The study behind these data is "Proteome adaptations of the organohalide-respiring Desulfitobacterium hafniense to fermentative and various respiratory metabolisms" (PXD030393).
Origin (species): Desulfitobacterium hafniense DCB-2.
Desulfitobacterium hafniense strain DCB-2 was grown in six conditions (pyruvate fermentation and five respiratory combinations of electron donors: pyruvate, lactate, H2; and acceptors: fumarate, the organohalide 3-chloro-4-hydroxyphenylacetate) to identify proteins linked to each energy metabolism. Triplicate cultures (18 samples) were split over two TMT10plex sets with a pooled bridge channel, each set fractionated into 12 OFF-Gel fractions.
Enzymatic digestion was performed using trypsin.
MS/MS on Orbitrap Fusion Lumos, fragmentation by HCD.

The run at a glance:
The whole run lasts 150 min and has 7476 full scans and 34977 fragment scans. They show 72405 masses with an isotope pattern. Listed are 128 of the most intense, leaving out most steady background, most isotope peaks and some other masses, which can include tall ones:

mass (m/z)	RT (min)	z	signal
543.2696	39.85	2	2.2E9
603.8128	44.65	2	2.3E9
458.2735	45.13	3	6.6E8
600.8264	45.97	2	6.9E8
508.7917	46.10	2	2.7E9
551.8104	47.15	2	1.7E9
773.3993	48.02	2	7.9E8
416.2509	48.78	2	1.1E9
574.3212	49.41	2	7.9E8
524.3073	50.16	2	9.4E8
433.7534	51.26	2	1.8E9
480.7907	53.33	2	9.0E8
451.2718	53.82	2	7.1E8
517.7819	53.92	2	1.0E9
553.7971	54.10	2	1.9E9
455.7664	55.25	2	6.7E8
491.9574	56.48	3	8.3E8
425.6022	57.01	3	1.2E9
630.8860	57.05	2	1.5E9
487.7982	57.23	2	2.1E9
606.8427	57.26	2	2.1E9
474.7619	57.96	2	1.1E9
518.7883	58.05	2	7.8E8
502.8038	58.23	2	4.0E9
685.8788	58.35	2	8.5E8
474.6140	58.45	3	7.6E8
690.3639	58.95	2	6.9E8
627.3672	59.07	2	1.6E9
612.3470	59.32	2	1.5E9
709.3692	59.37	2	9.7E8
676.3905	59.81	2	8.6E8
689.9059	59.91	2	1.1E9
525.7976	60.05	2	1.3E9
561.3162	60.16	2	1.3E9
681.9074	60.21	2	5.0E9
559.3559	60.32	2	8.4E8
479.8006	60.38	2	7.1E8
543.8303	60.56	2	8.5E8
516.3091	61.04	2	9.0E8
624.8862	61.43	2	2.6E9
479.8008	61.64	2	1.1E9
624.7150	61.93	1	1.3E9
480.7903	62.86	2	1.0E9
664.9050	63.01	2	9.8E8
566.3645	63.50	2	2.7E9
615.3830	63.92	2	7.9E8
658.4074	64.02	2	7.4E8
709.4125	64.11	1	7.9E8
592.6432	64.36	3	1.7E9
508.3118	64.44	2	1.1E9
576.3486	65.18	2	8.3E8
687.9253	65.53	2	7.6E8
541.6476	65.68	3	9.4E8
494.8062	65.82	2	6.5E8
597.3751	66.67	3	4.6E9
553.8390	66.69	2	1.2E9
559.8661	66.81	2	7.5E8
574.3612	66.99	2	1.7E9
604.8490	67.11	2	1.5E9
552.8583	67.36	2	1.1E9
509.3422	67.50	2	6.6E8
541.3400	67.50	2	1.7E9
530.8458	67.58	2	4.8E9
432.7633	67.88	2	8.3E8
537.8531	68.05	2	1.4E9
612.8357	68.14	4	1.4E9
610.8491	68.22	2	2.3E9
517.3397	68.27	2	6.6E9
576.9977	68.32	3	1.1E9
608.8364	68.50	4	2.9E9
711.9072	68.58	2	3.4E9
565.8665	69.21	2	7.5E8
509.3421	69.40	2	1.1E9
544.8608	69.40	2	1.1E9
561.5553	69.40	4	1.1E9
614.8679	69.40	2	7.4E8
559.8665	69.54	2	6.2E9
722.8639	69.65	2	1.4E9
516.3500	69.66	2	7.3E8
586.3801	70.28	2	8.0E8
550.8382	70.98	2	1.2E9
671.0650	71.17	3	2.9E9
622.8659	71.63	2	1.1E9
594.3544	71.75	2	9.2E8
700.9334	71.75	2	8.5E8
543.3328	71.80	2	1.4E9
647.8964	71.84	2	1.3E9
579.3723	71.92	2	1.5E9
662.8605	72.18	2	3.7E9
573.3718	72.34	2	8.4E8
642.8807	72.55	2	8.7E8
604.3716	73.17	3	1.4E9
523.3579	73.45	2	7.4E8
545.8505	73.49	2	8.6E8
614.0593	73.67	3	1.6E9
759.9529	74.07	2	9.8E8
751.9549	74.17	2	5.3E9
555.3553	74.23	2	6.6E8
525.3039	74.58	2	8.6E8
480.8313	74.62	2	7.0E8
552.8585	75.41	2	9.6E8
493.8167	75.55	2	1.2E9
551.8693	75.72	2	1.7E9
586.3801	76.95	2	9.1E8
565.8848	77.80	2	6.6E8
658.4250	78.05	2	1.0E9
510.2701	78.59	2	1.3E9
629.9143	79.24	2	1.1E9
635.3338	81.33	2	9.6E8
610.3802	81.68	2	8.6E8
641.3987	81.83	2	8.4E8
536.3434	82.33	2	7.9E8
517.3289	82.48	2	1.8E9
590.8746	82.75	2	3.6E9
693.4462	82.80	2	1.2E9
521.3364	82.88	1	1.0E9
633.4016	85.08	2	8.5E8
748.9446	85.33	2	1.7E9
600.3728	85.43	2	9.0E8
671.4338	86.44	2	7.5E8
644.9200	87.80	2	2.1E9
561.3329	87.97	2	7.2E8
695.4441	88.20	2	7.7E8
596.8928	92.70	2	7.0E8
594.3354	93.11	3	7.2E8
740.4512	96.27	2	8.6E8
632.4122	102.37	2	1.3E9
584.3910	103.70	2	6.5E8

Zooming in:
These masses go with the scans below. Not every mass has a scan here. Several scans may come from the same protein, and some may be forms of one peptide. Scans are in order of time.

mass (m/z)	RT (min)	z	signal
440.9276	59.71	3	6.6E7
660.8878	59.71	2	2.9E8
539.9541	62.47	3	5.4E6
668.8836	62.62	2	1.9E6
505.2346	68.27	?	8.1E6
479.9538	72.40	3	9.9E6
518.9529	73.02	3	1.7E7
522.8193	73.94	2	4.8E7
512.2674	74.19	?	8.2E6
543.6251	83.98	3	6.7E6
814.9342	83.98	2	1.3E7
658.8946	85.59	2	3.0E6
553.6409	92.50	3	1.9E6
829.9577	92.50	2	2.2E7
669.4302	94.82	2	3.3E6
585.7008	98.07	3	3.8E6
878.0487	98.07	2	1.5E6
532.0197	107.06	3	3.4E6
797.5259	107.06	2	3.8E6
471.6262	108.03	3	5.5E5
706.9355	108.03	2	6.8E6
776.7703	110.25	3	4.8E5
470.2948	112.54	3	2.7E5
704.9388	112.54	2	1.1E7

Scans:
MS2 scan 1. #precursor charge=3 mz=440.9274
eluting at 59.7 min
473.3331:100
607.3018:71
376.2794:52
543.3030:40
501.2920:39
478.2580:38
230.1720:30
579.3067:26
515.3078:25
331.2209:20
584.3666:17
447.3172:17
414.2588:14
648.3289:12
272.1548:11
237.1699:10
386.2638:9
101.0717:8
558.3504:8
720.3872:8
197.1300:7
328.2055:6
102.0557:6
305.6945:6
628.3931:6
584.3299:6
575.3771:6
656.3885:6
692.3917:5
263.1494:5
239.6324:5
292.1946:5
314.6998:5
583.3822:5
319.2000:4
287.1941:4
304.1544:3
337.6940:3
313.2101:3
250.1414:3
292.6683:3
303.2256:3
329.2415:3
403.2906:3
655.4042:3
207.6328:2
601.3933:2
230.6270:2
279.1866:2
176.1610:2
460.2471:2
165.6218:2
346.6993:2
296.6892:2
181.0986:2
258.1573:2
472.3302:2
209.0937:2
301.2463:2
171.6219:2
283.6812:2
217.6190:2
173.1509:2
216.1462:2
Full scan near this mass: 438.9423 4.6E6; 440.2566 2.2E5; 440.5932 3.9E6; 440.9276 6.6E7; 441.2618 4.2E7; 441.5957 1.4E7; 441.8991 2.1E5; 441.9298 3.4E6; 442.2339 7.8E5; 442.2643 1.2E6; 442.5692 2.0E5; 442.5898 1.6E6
Match: (tmt)-TM(ox)EIQPK(tmt)
Certainty: 99%
Annotation: y1 at 376.2794; y2 at 473.3331; y2(2+) at 237.1699; y3 at 601.3933; b1 at 331.2209; b2 at 478.2580; b3 at 607.3018; b4 at 720.3872; y3-H2O at 583.3822; y3-NH3 at 584.3666; b2-CH4SO at 414.2588; b2-H2O at 460.2471; b3-CH4SO at 543.3030; b4-CH4SO at 656.3885; a1 at 303.2256; a3 at 579.3067; a4 at 692.3917; immonium Q at 101.0717; immonium E at 102.0557; tag ion at 230.1720

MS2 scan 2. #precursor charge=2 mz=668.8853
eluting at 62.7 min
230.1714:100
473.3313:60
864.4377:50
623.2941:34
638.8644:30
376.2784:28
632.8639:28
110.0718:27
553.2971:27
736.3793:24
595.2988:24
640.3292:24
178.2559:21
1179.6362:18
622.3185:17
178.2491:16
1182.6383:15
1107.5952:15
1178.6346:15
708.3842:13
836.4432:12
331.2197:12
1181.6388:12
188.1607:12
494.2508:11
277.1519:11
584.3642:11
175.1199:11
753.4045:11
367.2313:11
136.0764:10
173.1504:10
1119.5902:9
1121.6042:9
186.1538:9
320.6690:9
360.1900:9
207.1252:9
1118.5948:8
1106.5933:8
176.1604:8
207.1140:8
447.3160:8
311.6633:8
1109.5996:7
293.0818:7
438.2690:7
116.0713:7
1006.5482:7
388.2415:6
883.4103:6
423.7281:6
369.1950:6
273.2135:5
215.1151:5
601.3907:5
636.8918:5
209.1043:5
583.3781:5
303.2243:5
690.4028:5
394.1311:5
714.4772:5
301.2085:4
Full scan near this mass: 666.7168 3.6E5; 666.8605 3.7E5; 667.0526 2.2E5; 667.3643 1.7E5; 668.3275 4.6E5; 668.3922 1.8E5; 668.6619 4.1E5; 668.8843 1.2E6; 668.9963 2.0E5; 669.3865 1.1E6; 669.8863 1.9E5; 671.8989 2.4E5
Against scan 1, this peptide measures about 16.00 Da heavier. The peaks in common include that scan's b1, y1, y2 and y3. Shifted by that mass: that scan's b2 to 494.2508, b3 to 623.2941, b4 to 736.3793.
Match: (tmt)-TM(diox)EIQPK(tmt)
Certainty: 90%
Annotation: y1 at 376.2784; y2 at 473.3313; y3 at 601.3907; y4 at 714.4772; y6 at 1006.5482; b1 at 331.2197; b2 at 494.2508; b3 at 623.2941; b4 at 736.3793; b5 at 864.4377; y3-H2O at 583.3781; y3-NH3 at 584.3642; a1 at 303.2243; a3 at 595.2988; a4 at 708.3842; a5 at 836.4432; tag ion at 230.1714

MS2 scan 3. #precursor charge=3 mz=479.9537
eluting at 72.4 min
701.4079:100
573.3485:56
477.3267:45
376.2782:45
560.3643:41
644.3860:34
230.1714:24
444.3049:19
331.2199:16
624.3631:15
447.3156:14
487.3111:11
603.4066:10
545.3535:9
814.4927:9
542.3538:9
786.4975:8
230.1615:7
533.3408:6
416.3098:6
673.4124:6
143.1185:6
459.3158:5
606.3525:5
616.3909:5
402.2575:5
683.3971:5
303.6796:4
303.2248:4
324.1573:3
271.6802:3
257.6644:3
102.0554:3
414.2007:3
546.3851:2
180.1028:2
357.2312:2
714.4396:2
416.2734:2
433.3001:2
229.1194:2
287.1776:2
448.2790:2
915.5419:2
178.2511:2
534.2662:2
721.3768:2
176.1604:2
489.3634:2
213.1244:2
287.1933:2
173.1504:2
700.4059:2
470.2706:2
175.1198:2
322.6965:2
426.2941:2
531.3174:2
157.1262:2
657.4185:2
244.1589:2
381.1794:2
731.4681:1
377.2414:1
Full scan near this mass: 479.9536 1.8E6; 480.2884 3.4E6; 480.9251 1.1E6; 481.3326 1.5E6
Match: (tmt)-TIEAGIM(ox)TK(tmt)
Certainty: 99%
Annotation: y1 at 376.2782; y2 at 477.3267; y3 at 624.3631; b1 at 331.2199; b2 at 444.3049; b3 at 573.3485; b4 at 644.3860; b5 at 701.4079; b6 at 814.4927; y2-H2O at 459.3158; y2-H2O(2+) at 230.1615; y3-CH4SO at 560.3643; y3-H2O at 606.3525; y3-H2O(2+) at 303.6796; b2-H2O at 426.2941; b5-H2O at 683.3971; a1 at 303.2248; a2 at 416.3098; a3 at 545.3535; a4 at 616.3909; a5 at 673.4124; a6 at 786.4975; immonium E at 102.0554; tag ion at 230.1714

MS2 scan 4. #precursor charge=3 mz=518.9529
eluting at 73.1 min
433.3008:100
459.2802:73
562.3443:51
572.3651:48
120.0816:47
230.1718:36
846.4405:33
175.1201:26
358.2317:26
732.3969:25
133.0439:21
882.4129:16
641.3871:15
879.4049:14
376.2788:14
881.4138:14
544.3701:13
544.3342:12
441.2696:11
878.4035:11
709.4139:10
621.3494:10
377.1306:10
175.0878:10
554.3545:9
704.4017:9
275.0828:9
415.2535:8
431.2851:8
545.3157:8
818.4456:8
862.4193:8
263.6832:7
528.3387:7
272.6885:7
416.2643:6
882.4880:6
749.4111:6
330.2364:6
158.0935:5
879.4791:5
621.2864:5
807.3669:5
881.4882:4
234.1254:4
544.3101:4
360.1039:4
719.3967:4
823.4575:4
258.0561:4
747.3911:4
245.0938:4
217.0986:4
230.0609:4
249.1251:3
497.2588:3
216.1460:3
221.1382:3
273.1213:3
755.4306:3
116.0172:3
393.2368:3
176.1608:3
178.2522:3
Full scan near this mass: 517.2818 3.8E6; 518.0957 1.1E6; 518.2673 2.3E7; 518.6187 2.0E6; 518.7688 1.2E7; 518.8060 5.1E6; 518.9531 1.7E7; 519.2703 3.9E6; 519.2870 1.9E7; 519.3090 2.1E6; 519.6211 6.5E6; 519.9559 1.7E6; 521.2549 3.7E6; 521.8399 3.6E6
Match: (tmt)-QTIC(cam)NFEGK(tmt)
Certainty: 99%
Annotation: y1 at 376.2788; y2 at 433.3008; y3 at 562.3443; y4 at 709.4139; y5 at 823.4575; b1 at 358.2317; b2 at 459.2802; b3 at 572.3651; b4 at 732.3969; b5 at 846.4405; y3-H2O at 544.3342; y3-NH3 at 545.3157; b2-H2O at 441.2696; b3-H2O at 554.3545; a1 at 330.2364; a2 at 431.2851; a3 at 544.3701; a4 at 704.4017; a5 at 818.4456; int. C(cam)N at 275.0828; immonium F at 120.0816; immonium C(cam) at 133.0439; tag ion at 230.1718

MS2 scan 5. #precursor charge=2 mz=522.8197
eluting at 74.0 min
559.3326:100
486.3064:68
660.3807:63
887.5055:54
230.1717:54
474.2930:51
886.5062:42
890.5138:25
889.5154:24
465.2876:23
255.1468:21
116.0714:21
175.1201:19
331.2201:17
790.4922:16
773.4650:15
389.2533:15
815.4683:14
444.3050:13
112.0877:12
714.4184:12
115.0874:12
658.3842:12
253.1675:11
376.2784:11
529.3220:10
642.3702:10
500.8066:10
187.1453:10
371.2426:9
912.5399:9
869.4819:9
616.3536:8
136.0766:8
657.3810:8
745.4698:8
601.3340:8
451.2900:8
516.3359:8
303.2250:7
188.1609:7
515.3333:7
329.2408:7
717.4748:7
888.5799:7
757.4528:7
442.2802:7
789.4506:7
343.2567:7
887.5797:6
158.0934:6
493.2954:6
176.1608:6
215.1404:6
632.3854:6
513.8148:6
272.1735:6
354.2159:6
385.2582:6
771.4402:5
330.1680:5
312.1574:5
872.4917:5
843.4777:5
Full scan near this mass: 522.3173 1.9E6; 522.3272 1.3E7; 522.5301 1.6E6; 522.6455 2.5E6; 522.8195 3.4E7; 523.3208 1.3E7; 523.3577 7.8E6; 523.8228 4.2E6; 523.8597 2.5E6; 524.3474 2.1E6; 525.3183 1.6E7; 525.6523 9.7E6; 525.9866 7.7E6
Match: (tmt)-TLDTLRP
Certainty: 99%
Annotation: y1 at 116.0714; y2 at 272.1735; y3 at 385.2582; y4 at 486.3064; y5 at 601.3340; y6 at 714.4184; b1 at 331.2201; b2 at 444.3050; b3 at 559.3326; b4 at 660.3807; b5 at 773.4650; b6(2+) at 465.2876; y2-NH3 at 255.1468; b4-H2O at 642.3702; b6-NH3 at 912.5399; a1 at 303.2250; a4 at 632.3854; a5 at 745.4698; precursor-H2O(2+) at 513.8148; int. TL-CO at 187.1453; int. TL at 215.1404; int. LDT-H2O at 312.1574; int. LDT at 330.1680; int. TLR at 371.2426; immonium R-NH3 at 112.0877; tag ion at 230.1717

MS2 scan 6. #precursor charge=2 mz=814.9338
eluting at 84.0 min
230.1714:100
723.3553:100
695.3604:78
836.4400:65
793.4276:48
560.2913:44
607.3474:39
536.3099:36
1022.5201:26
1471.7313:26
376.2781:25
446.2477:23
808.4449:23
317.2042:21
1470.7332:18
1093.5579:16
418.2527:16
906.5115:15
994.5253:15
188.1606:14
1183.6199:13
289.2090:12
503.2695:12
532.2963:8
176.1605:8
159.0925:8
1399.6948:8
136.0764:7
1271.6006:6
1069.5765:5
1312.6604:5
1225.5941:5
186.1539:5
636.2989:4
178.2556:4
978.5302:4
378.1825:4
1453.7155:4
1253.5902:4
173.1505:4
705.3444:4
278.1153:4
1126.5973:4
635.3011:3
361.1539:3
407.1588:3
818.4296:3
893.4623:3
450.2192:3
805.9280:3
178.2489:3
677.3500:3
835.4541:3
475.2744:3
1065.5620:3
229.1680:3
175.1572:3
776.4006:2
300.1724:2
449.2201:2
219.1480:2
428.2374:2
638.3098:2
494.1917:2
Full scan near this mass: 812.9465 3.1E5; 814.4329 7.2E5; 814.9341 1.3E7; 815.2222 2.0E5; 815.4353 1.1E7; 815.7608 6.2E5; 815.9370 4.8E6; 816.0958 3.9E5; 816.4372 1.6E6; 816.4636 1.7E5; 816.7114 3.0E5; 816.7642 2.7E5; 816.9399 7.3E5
Match: (tmt)-SEGGYIWAC(cam)K(tmt)
Certainty: 99%
Annotation: y1 at 376.2781; y2 at 536.3099; y3 at 607.3474; y4 at 793.4276; y5 at 906.5115; y6 at 1069.5765; y7 at 1126.5973; y8 at 1183.6199; y9 at 1312.6604; b1 at 317.2042; b2 at 446.2477; b3 at 503.2695; b4 at 560.2913; b5 at 723.3553; b6 at 836.4400; b7 at 1022.5201; b8 at 1093.5579; b9 at 1253.5902; y4-NH3 at 776.4006; b2-H2O at 428.2374; b5-H2O at 705.3444; b6-H2O at 818.4296; a1 at 289.2090; a2 at 418.2527; a3 at 475.2744; a4 at 532.2963; a5 at 695.3604; a6 at 808.4449; a7 at 994.5253; a8 at 1065.5620; a9 at 1225.5941; precursor-H2O(2+) at 805.9280; int. GGY at 278.1153; int. IW at 300.1724; int. EGGY at 407.1588; immonium Y at 136.0764; immonium W at 159.0925; tag ion at 230.1714

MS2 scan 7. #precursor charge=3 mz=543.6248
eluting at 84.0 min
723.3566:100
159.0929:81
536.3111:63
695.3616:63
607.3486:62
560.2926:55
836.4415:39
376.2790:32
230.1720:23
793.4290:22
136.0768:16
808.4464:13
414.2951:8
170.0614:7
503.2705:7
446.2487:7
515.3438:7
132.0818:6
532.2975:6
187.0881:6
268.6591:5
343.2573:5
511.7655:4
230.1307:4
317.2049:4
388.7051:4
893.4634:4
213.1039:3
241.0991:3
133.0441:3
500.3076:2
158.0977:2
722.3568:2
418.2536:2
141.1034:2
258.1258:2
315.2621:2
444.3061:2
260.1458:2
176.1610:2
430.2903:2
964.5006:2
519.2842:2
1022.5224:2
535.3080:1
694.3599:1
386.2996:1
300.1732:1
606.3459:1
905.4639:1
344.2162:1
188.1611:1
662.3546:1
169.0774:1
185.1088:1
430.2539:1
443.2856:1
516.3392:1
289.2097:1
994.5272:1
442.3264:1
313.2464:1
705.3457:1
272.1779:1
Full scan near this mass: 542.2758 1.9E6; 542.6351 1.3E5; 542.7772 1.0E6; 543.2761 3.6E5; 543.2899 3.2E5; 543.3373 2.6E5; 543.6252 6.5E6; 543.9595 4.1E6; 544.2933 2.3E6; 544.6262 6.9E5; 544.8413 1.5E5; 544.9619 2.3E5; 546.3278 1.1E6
The same neutral mass as scan 6, at another charge and at about the same time. The peaks in common include scan 6's b4, b5, b6, b7, y1, y2, y3 and y4.
Match: (tmt)-SEGGYIWAC(cam)K(tmt)
Certainty: 99%
Annotation: y1 at 376.2790; y2 at 536.3111; y2(2+) at 268.6591; y3 at 607.3486; y4 at 793.4290; b1 at 317.2049; b2 at 446.2487; b3 at 503.2705; b4 at 560.2926; b5 at 723.3566; b6 at 836.4415; b7 at 1022.5224; y2-NH3 at 519.2842; y2-NH3(2+) at 260.1458; y4-NH3(2+) at 388.7051; b5-H2O at 705.3457; a1 at 289.2097; a2 at 418.2536; a4 at 532.2975; a5 at 695.3616; a6 at 808.4464; a7 at 994.5272; int. WA-CO at 230.1307; int. WA at 258.1258; int. IW-CO at 272.1779; int. IW at 300.1732; immonium C(cam) at 133.0441; immonium Y at 136.0768; immonium W at 159.0929; tag ion at 230.1720

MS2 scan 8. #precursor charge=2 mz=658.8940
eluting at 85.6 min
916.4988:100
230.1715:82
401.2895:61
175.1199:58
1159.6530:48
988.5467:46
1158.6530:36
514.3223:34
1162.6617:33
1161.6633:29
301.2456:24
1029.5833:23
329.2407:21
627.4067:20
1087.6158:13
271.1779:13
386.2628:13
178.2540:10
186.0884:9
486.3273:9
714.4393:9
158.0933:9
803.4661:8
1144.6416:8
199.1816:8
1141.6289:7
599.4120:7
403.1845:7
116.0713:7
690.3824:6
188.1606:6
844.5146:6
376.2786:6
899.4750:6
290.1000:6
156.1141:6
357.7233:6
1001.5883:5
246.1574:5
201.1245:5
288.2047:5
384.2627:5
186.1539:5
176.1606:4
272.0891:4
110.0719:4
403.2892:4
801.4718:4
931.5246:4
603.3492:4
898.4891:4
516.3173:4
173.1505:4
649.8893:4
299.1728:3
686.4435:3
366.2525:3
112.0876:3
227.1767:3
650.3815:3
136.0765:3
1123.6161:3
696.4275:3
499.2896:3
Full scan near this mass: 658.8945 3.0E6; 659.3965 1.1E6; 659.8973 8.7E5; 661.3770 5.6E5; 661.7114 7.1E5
Match: (tmt)-VGQLSSDLIR
Certainty: 99%
Annotation: y1 at 175.1199; y2 at 288.2047; y3 at 401.2895; y4 at 516.3173; y5 at 603.3492; y6 at 690.3824; y7 at 803.4661; y8 at 931.5246; y9 at 988.5467; b1 at 329.2407; b2 at 386.2628; b3 at 514.3223; b4 at 627.4067; b5 at 714.4393; b6 at 801.4718; b7 at 916.4988; b8 at 1029.5833; y1-NH3 at 158.0933; y2-NH3 at 271.1779; y3-NH3 at 384.2627; y4-NH3 at 499.2896; b5-H2O at 696.4275; b7-H2O at 898.4891; b7-NH3 at 899.4750; a1 at 301.2456; a3 at 486.3273; a4 at 599.4120; a5 at 686.4435; a8 at 1001.5883; precursor-H2O(2+) at 649.8893; precursor-NH3(2+) at 650.3815; int. GQ at 186.0884; int. LI-CO at 199.1816; int. LS at 201.1245; int. LI at 227.1767; int. SSD-H2O at 272.0891; int. SSD at 290.1000; int. GQL at 299.1728; int. LSSD at 403.1845; immonium R-NH3 at 112.0876; tag ion at 230.1715

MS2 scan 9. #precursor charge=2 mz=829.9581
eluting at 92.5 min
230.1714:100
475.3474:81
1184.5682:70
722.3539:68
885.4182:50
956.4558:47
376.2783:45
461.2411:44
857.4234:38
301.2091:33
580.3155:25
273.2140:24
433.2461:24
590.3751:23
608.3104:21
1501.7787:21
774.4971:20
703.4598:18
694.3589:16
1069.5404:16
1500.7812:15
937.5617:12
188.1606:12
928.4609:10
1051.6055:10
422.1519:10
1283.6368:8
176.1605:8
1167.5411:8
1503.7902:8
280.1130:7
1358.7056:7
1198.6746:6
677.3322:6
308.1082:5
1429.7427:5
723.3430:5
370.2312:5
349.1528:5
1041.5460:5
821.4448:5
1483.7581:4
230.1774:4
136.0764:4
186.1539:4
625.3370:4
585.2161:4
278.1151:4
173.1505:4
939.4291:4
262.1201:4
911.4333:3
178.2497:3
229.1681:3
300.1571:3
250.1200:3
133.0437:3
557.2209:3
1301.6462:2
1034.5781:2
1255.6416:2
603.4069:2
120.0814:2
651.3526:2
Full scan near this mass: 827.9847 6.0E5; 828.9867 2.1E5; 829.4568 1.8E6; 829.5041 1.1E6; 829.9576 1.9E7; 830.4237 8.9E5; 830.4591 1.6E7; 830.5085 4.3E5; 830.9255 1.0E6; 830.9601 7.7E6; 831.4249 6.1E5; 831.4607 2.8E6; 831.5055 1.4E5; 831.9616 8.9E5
Match: (tmt)-AC(cam)FNYALDVK(tmt)
Certainty: 99%
Annotation: y1 at 376.2783; y2 at 475.3474; y3 at 590.3751; y4 at 703.4598; y5 at 774.4971; y6 at 937.5617; y7 at 1051.6055; y8 at 1198.6746; y9 at 1358.7056; b1 at 301.2091; b2 at 461.2411; b3 at 608.3104; b4 at 722.3539; b5 at 885.4182; b6 at 956.4558; b7 at 1069.5404; b8 at 1184.5682; b9 at 1283.6368; y7-NH3 at 1034.5781; b6-NH3 at 939.4291; b8-NH3 at 1167.5411; a1 at 273.2140; a2 at 433.2461; a3 at 580.3155; a4 at 694.3589; a5 at 857.4234; a6 at 928.4609; a7 at 1041.5460; a9 at 1255.6416; precursor-NH3(2+) at 821.4448; int. NY-CO at 250.1200; int. FN at 262.1201; int. NY at 278.1151; int. C(cam)F-CO at 280.1130; int. ALD at 300.1571; int. C(cam)F at 308.1082; int. NYA at 349.1528; int. C(cam)FN at 422.1519; int. C(cam)FNY at 585.2161; immonium F at 120.0814; immonium C(cam) at 133.0437; immonium Y at 136.0764; tag ion at 230.1714

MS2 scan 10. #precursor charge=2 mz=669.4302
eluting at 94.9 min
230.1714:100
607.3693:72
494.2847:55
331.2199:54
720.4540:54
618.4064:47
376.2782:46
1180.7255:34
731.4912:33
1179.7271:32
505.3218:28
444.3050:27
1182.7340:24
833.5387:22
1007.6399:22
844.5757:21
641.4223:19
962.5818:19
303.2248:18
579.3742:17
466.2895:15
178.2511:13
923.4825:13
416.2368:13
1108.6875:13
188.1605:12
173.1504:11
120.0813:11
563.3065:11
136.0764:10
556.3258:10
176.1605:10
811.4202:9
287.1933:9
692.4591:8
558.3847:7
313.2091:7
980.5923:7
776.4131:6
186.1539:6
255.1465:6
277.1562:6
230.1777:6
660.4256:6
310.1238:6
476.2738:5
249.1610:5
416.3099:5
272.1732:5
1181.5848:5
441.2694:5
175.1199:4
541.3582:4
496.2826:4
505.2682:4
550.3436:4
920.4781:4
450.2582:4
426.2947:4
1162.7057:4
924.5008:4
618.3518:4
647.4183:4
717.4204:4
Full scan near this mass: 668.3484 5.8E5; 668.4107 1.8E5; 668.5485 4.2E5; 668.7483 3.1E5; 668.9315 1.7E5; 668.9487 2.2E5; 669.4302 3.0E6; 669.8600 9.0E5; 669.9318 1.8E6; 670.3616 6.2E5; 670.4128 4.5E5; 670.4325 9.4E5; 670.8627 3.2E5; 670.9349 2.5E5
Match: (tmt)-TYLILEK(tmt)
Certainty: 99%
Annotation: y1 at 376.2782; y2 at 505.3218; y3 at 618.4064; y4 at 731.4912; y5 at 844.5757; y6 at 1007.6399; b1 at 331.2199; b2 at 494.2847; b3 at 607.3693; b4 at 720.4540; b5 at 833.5387; b6 at 962.5818; b2-H2O at 476.2738; a1 at 303.2248; a2 at 466.2895; a3 at 579.3742; a4 at 692.4591; precursor-H2O(2+) at 660.4256; int. YL-CO at 249.1610; int. YL at 277.1562; immonium Y at 136.0764; tag ion at 230.1714

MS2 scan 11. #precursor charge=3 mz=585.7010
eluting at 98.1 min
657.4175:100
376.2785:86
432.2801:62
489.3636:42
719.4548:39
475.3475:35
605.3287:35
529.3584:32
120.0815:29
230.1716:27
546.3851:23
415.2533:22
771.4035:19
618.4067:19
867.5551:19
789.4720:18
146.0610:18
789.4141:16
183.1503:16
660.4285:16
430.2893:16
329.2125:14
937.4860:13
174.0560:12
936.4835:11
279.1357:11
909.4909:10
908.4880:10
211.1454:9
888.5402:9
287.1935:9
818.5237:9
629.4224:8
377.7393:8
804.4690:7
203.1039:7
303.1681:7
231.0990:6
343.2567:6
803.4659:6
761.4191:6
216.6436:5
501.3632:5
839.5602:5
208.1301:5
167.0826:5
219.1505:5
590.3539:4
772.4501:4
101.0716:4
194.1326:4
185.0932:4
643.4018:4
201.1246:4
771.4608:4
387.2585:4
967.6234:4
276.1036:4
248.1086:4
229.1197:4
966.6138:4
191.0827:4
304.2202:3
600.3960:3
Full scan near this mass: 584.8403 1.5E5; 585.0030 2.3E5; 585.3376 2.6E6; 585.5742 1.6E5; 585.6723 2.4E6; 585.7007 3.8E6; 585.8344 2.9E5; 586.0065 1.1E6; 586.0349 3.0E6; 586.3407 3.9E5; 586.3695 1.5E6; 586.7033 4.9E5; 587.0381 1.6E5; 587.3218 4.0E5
Match: (tmt)-LSVQPLVENAVK(tmt)
Certainty: 99%
Annotation: y1 at 376.2785; y2 at 475.3475; y3 at 546.3851; y4 at 660.4285; y5 at 789.4720; y6 at 888.5402; b1 at 343.2567; b2 at 430.2893; b3 at 529.3584; b4 at 657.4175; b6 at 867.5551; y4-NH3 at 643.4018; y5-H2O at 771.4608; y5-NH3 at 772.4501; a3 at 501.3632; a4 at 629.4224; a6 at 839.5602; immonium Q at 101.0716; tag ion at 230.1716

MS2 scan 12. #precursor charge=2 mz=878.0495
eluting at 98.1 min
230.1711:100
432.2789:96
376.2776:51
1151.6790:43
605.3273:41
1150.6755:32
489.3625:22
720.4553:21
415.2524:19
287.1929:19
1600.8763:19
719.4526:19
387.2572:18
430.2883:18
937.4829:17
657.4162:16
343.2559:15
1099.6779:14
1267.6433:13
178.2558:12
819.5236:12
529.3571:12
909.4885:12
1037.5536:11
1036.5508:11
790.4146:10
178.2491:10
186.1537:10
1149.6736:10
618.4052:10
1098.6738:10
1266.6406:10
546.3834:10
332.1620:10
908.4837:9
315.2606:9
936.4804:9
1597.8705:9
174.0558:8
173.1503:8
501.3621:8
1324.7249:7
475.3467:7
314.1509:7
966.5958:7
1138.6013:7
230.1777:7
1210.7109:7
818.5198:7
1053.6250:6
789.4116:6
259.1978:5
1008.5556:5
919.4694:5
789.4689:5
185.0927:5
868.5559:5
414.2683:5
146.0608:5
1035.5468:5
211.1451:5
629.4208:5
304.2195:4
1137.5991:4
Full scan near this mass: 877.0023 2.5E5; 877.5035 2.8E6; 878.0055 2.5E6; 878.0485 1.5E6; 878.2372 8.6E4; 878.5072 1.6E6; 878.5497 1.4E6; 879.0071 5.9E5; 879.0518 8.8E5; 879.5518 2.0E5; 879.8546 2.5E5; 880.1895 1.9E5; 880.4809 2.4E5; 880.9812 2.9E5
The same neutral mass as scan 11, in a different charge state and at about the same time. The peaks in common include scan 11's b1, b2, b3, b4, y1, y2, y3 and y5.
Match: (tmt)-LSVQPLVENAVK(tmt)
Certainty: 99%
Annotation: y1 at 376.2776; y2 at 475.3467; y3 at 546.3834; y5 at 789.4689; y8 at 1098.6738; b1 at 343.2559; b2 at 430.2883; b3 at 529.3571; b4 at 657.4162; a1 at 315.2606; a3 at 501.3621; a4 at 629.4208; tag ion at 230.1711

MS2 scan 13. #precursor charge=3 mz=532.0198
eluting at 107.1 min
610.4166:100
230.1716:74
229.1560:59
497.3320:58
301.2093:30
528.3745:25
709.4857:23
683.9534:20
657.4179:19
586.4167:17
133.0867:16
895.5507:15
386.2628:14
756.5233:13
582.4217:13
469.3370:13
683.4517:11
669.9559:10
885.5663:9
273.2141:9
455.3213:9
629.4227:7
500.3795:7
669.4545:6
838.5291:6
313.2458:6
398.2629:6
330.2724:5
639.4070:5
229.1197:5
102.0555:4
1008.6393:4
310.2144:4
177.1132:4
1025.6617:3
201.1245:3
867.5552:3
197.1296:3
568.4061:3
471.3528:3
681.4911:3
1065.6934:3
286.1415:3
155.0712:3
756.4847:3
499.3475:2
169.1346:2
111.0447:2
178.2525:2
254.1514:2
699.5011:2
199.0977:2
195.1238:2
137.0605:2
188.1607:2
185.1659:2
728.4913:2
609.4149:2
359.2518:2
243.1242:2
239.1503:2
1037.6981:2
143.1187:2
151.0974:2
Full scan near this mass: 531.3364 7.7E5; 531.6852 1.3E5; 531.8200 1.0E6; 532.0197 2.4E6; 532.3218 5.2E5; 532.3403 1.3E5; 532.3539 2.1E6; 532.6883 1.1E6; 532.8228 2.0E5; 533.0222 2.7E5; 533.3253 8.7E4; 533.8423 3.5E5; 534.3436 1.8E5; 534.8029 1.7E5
Match: (tmt)-APVLVEGIK(tmt)PL
Certainty: 99%
Annotation: y2 at 229.1560; y3 at 586.4167; y4 at 699.5011; y5 at 756.5233; y6 at 885.5663; b1 at 301.2093; b2 at 398.2629; b3 at 497.3320; b4 at 610.4166; b5 at 709.4857; b6 at 838.5291; b7 at 895.5507; b8 at 1008.6393; b9(2+) at 683.4517; y3-H2O at 568.4061; y4-H2O at 681.4911; y6-H2O at 867.5552; a1 at 273.2141; a3 at 469.3370; a4 at 582.4217; int. PV-CO at 169.1346; int. PV at 197.1296; int. VE-CO at 201.1245; int. VE at 229.1197; int. VEG at 286.1415; int. PVL at 310.2144; int. K(tmt)P at 455.3213; int. IK(tmt) at 471.3528; int. GIK(tmt) at 528.3745; int. EGIK(tmt) at 657.4179; immonium E at 102.0555; tag ion at 230.1716

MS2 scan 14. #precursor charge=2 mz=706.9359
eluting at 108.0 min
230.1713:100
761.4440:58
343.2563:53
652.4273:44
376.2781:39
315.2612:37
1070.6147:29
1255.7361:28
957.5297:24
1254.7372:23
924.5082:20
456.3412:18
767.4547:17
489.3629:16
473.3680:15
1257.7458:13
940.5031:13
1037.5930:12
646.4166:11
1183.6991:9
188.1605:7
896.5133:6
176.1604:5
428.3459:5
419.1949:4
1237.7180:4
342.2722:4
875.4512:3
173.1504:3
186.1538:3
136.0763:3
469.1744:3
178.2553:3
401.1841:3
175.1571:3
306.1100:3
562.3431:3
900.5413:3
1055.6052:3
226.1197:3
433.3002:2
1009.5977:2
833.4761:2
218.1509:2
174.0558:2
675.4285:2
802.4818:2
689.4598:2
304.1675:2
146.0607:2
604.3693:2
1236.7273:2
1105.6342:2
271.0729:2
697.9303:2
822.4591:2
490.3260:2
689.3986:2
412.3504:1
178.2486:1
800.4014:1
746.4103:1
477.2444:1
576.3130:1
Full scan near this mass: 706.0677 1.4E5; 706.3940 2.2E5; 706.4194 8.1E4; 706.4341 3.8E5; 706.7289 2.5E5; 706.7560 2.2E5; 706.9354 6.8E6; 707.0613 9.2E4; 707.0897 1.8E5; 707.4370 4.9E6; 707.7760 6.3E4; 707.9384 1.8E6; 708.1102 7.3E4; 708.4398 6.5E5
Match: (tmt)-IIW(kyn)DYIK(tmt)
Certainty: 90%
Annotation: y1 at 376.2781; y2 at 489.3629; y3 at 652.4273; y4 at 767.4547; y5 at 957.5297; y6 at 1070.6147; b1 at 343.2563; b2 at 456.3412; b3 at 646.4166; b4 at 761.4440; b5 at 924.5082; b6 at 1037.5930; y5-NH3 at 940.5031; a1 at 315.2612; a2 at 428.3459; a5 at 896.5133; a6 at 1009.5977; precursor-H2O(2+) at 697.9303; int. IW(kyn) at 304.1675; int. W(kyn)D at 306.1100; int. IW(kyn)D at 419.1949; int. W(kyn)DY at 469.1744; immonium Y at 136.0763; tag ion at 230.1713

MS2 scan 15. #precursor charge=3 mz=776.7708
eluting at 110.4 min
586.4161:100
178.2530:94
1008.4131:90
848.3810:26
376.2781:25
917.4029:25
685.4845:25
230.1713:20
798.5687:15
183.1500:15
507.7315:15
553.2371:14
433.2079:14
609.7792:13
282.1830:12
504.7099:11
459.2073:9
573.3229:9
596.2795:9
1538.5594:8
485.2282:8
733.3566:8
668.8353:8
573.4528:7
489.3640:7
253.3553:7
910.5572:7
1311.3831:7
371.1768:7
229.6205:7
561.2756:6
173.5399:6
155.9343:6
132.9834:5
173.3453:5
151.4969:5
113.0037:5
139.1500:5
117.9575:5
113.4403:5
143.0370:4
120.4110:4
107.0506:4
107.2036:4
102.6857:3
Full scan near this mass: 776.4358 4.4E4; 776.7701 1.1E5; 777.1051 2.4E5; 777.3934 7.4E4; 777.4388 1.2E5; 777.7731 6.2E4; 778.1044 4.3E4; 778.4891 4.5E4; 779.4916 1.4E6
Match: (tmt)-QNTC(cam)DC(cam)PLAAAVIVPLK(tmt)
Certainty: 99%
Annotation: y1 at 376.2781; y2 at 489.3640; y3 at 586.4161; y4 at 685.4845; y5 at 798.5687; b3 at 573.3229; b4 at 733.3566; b5 at 848.3810; b6 at 1008.4131; int. PLA at 282.1830; int. C(cam)PL at 371.1768; tag ion at 230.1713

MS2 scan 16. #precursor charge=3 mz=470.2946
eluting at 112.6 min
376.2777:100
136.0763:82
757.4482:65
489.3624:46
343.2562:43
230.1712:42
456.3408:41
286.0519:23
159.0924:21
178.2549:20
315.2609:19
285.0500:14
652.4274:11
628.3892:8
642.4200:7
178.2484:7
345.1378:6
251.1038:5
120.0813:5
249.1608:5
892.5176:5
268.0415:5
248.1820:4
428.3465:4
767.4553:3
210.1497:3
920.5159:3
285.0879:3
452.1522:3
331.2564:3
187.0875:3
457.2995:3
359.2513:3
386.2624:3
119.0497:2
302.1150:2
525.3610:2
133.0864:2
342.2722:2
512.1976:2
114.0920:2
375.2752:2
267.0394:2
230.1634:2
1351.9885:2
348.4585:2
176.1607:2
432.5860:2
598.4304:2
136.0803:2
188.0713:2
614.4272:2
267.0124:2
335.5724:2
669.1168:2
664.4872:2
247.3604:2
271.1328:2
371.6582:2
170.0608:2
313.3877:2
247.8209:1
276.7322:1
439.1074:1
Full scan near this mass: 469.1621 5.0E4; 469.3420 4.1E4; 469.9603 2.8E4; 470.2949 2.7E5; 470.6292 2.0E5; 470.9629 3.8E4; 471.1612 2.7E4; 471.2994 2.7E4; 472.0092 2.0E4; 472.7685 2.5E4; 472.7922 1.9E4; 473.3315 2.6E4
Relative to scan 14, the neutral mass is about 4.00 Da lighter. Shared peaks include that scan's b1, b2, y1, y2, y3 and y4. Moved by the same mass: that scan's b3 to 642.4200, b4 to 757.4482, b5 to 920.5159.
Match: (tmt)-IIWDYIK(tmt)
Certainty: 99%
Annotation: y1 at 376.2777; y2 at 489.3624; y3 at 652.4274; y4 at 767.4553; b1 at 343.2562; b2 at 456.3408; b3 at 642.4200; b4 at 757.4482; b5 at 920.5159; y1-NH3 at 359.2513; a1 at 315.2609; a2 at 428.3465; a3 at 614.4272; a5 at 892.5176; int. WD at 302.1150; immonium Y at 136.0763; immonium W at 159.0924; tag ion at 230.1712

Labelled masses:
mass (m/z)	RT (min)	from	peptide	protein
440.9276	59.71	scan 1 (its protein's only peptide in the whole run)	(tmt)-TM(ox)EIQPK(tmt)	60 kDa inner membrane insertion protein (B8G0L5) (rests on one peptide)
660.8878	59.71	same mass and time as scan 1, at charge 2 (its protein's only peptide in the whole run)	(tmt)-TM(ox)EIQPK(tmt)	60 kDa inner membrane insertion protein (B8G0L5) (rests on one peptide)
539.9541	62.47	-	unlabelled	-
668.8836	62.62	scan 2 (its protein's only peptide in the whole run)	(tmt)-TM(diox)EIQPK(tmt)	60 kDa inner membrane insertion protein (B8G0L5) (rests on one peptide)
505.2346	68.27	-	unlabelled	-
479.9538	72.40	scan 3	(tmt)-TIEAGIM(ox)TK(tmt)	Isocitrate dehydrogenase [NADP] (B8FP50)
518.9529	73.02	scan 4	(tmt)-QTIC(cam)NFEGK(tmt)	Isocitrate dehydrogenase [NADP] (B8FP50)
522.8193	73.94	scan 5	(tmt)-TLDTLRP	Isocitrate dehydrogenase [NADP] (B8FP50)
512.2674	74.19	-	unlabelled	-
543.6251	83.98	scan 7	(tmt)-SEGGYIWAC(cam)K(tmt)	Isocitrate dehydrogenase [NADP] (B8FP50)
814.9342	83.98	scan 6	(tmt)-SEGGYIWAC(cam)K(tmt)	Isocitrate dehydrogenase [NADP] (B8FP50)
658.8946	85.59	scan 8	(tmt)-VGQLSSDLIR	histidine kinase (B8G277)
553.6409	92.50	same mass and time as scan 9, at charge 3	(tmt)-AC(cam)FNYALDVK(tmt)	Isocitrate dehydrogenase [NADP] (B8FP50)
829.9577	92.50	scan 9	(tmt)-AC(cam)FNYALDVK(tmt)	Isocitrate dehydrogenase [NADP] (B8FP50)
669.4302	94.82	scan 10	(tmt)-TYLILEK(tmt)	histidine kinase (B8G277)
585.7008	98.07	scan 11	(tmt)-LSVQPLVENAVK(tmt)	histidine kinase (B8G277)
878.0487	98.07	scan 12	(tmt)-LSVQPLVENAVK(tmt)	histidine kinase (B8G277)
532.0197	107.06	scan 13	(tmt)-APVLVEGIK(tmt)PL	Isocitrate dehydrogenase [NADP] (B8FP50)
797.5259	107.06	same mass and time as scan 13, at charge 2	(tmt)-APVLVEGIK(tmt)PL	Isocitrate dehydrogenase [NADP] (B8FP50)
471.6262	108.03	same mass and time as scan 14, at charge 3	(tmt)-IIW(kyn)DYIK(tmt)	Isocitrate dehydrogenase [NADP] (B8FP50)
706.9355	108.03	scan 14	(tmt)-IIW(kyn)DYIK(tmt)	Isocitrate dehydrogenase [NADP] (B8FP50)
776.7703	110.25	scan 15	(tmt)-QNTC(cam)DC(cam)PLAAAVIVPLK(tmt)	histidine kinase (B8G277)
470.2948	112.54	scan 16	(tmt)-IIWDYIK(tmt)	Isocitrate dehydrogenase [NADP] (B8FP50)
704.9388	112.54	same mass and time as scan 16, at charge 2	(tmt)-IIWDYIK(tmt)	Isocitrate dehydrogenase [NADP] (B8FP50)

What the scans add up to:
- Scans 3, 4, 5, 6, 7, 9, 13, 14 and 16: 7 peptides of Isocitrate dehydrogenase [NADP] (Dhaf_1523, B8FP50). These scans cover residues 21-27, 110-120, 166-174, 193-202, 259-268, 363-371 and 397-403 of its 403 residues.
- Scans 8, 10, 11, 12 and 15: 4 peptides of histidine kinase (Dhaf_1339, B8G277). These scans cover residues 148-164, 180-189, 282-288 and 313-324 of its 426 residues.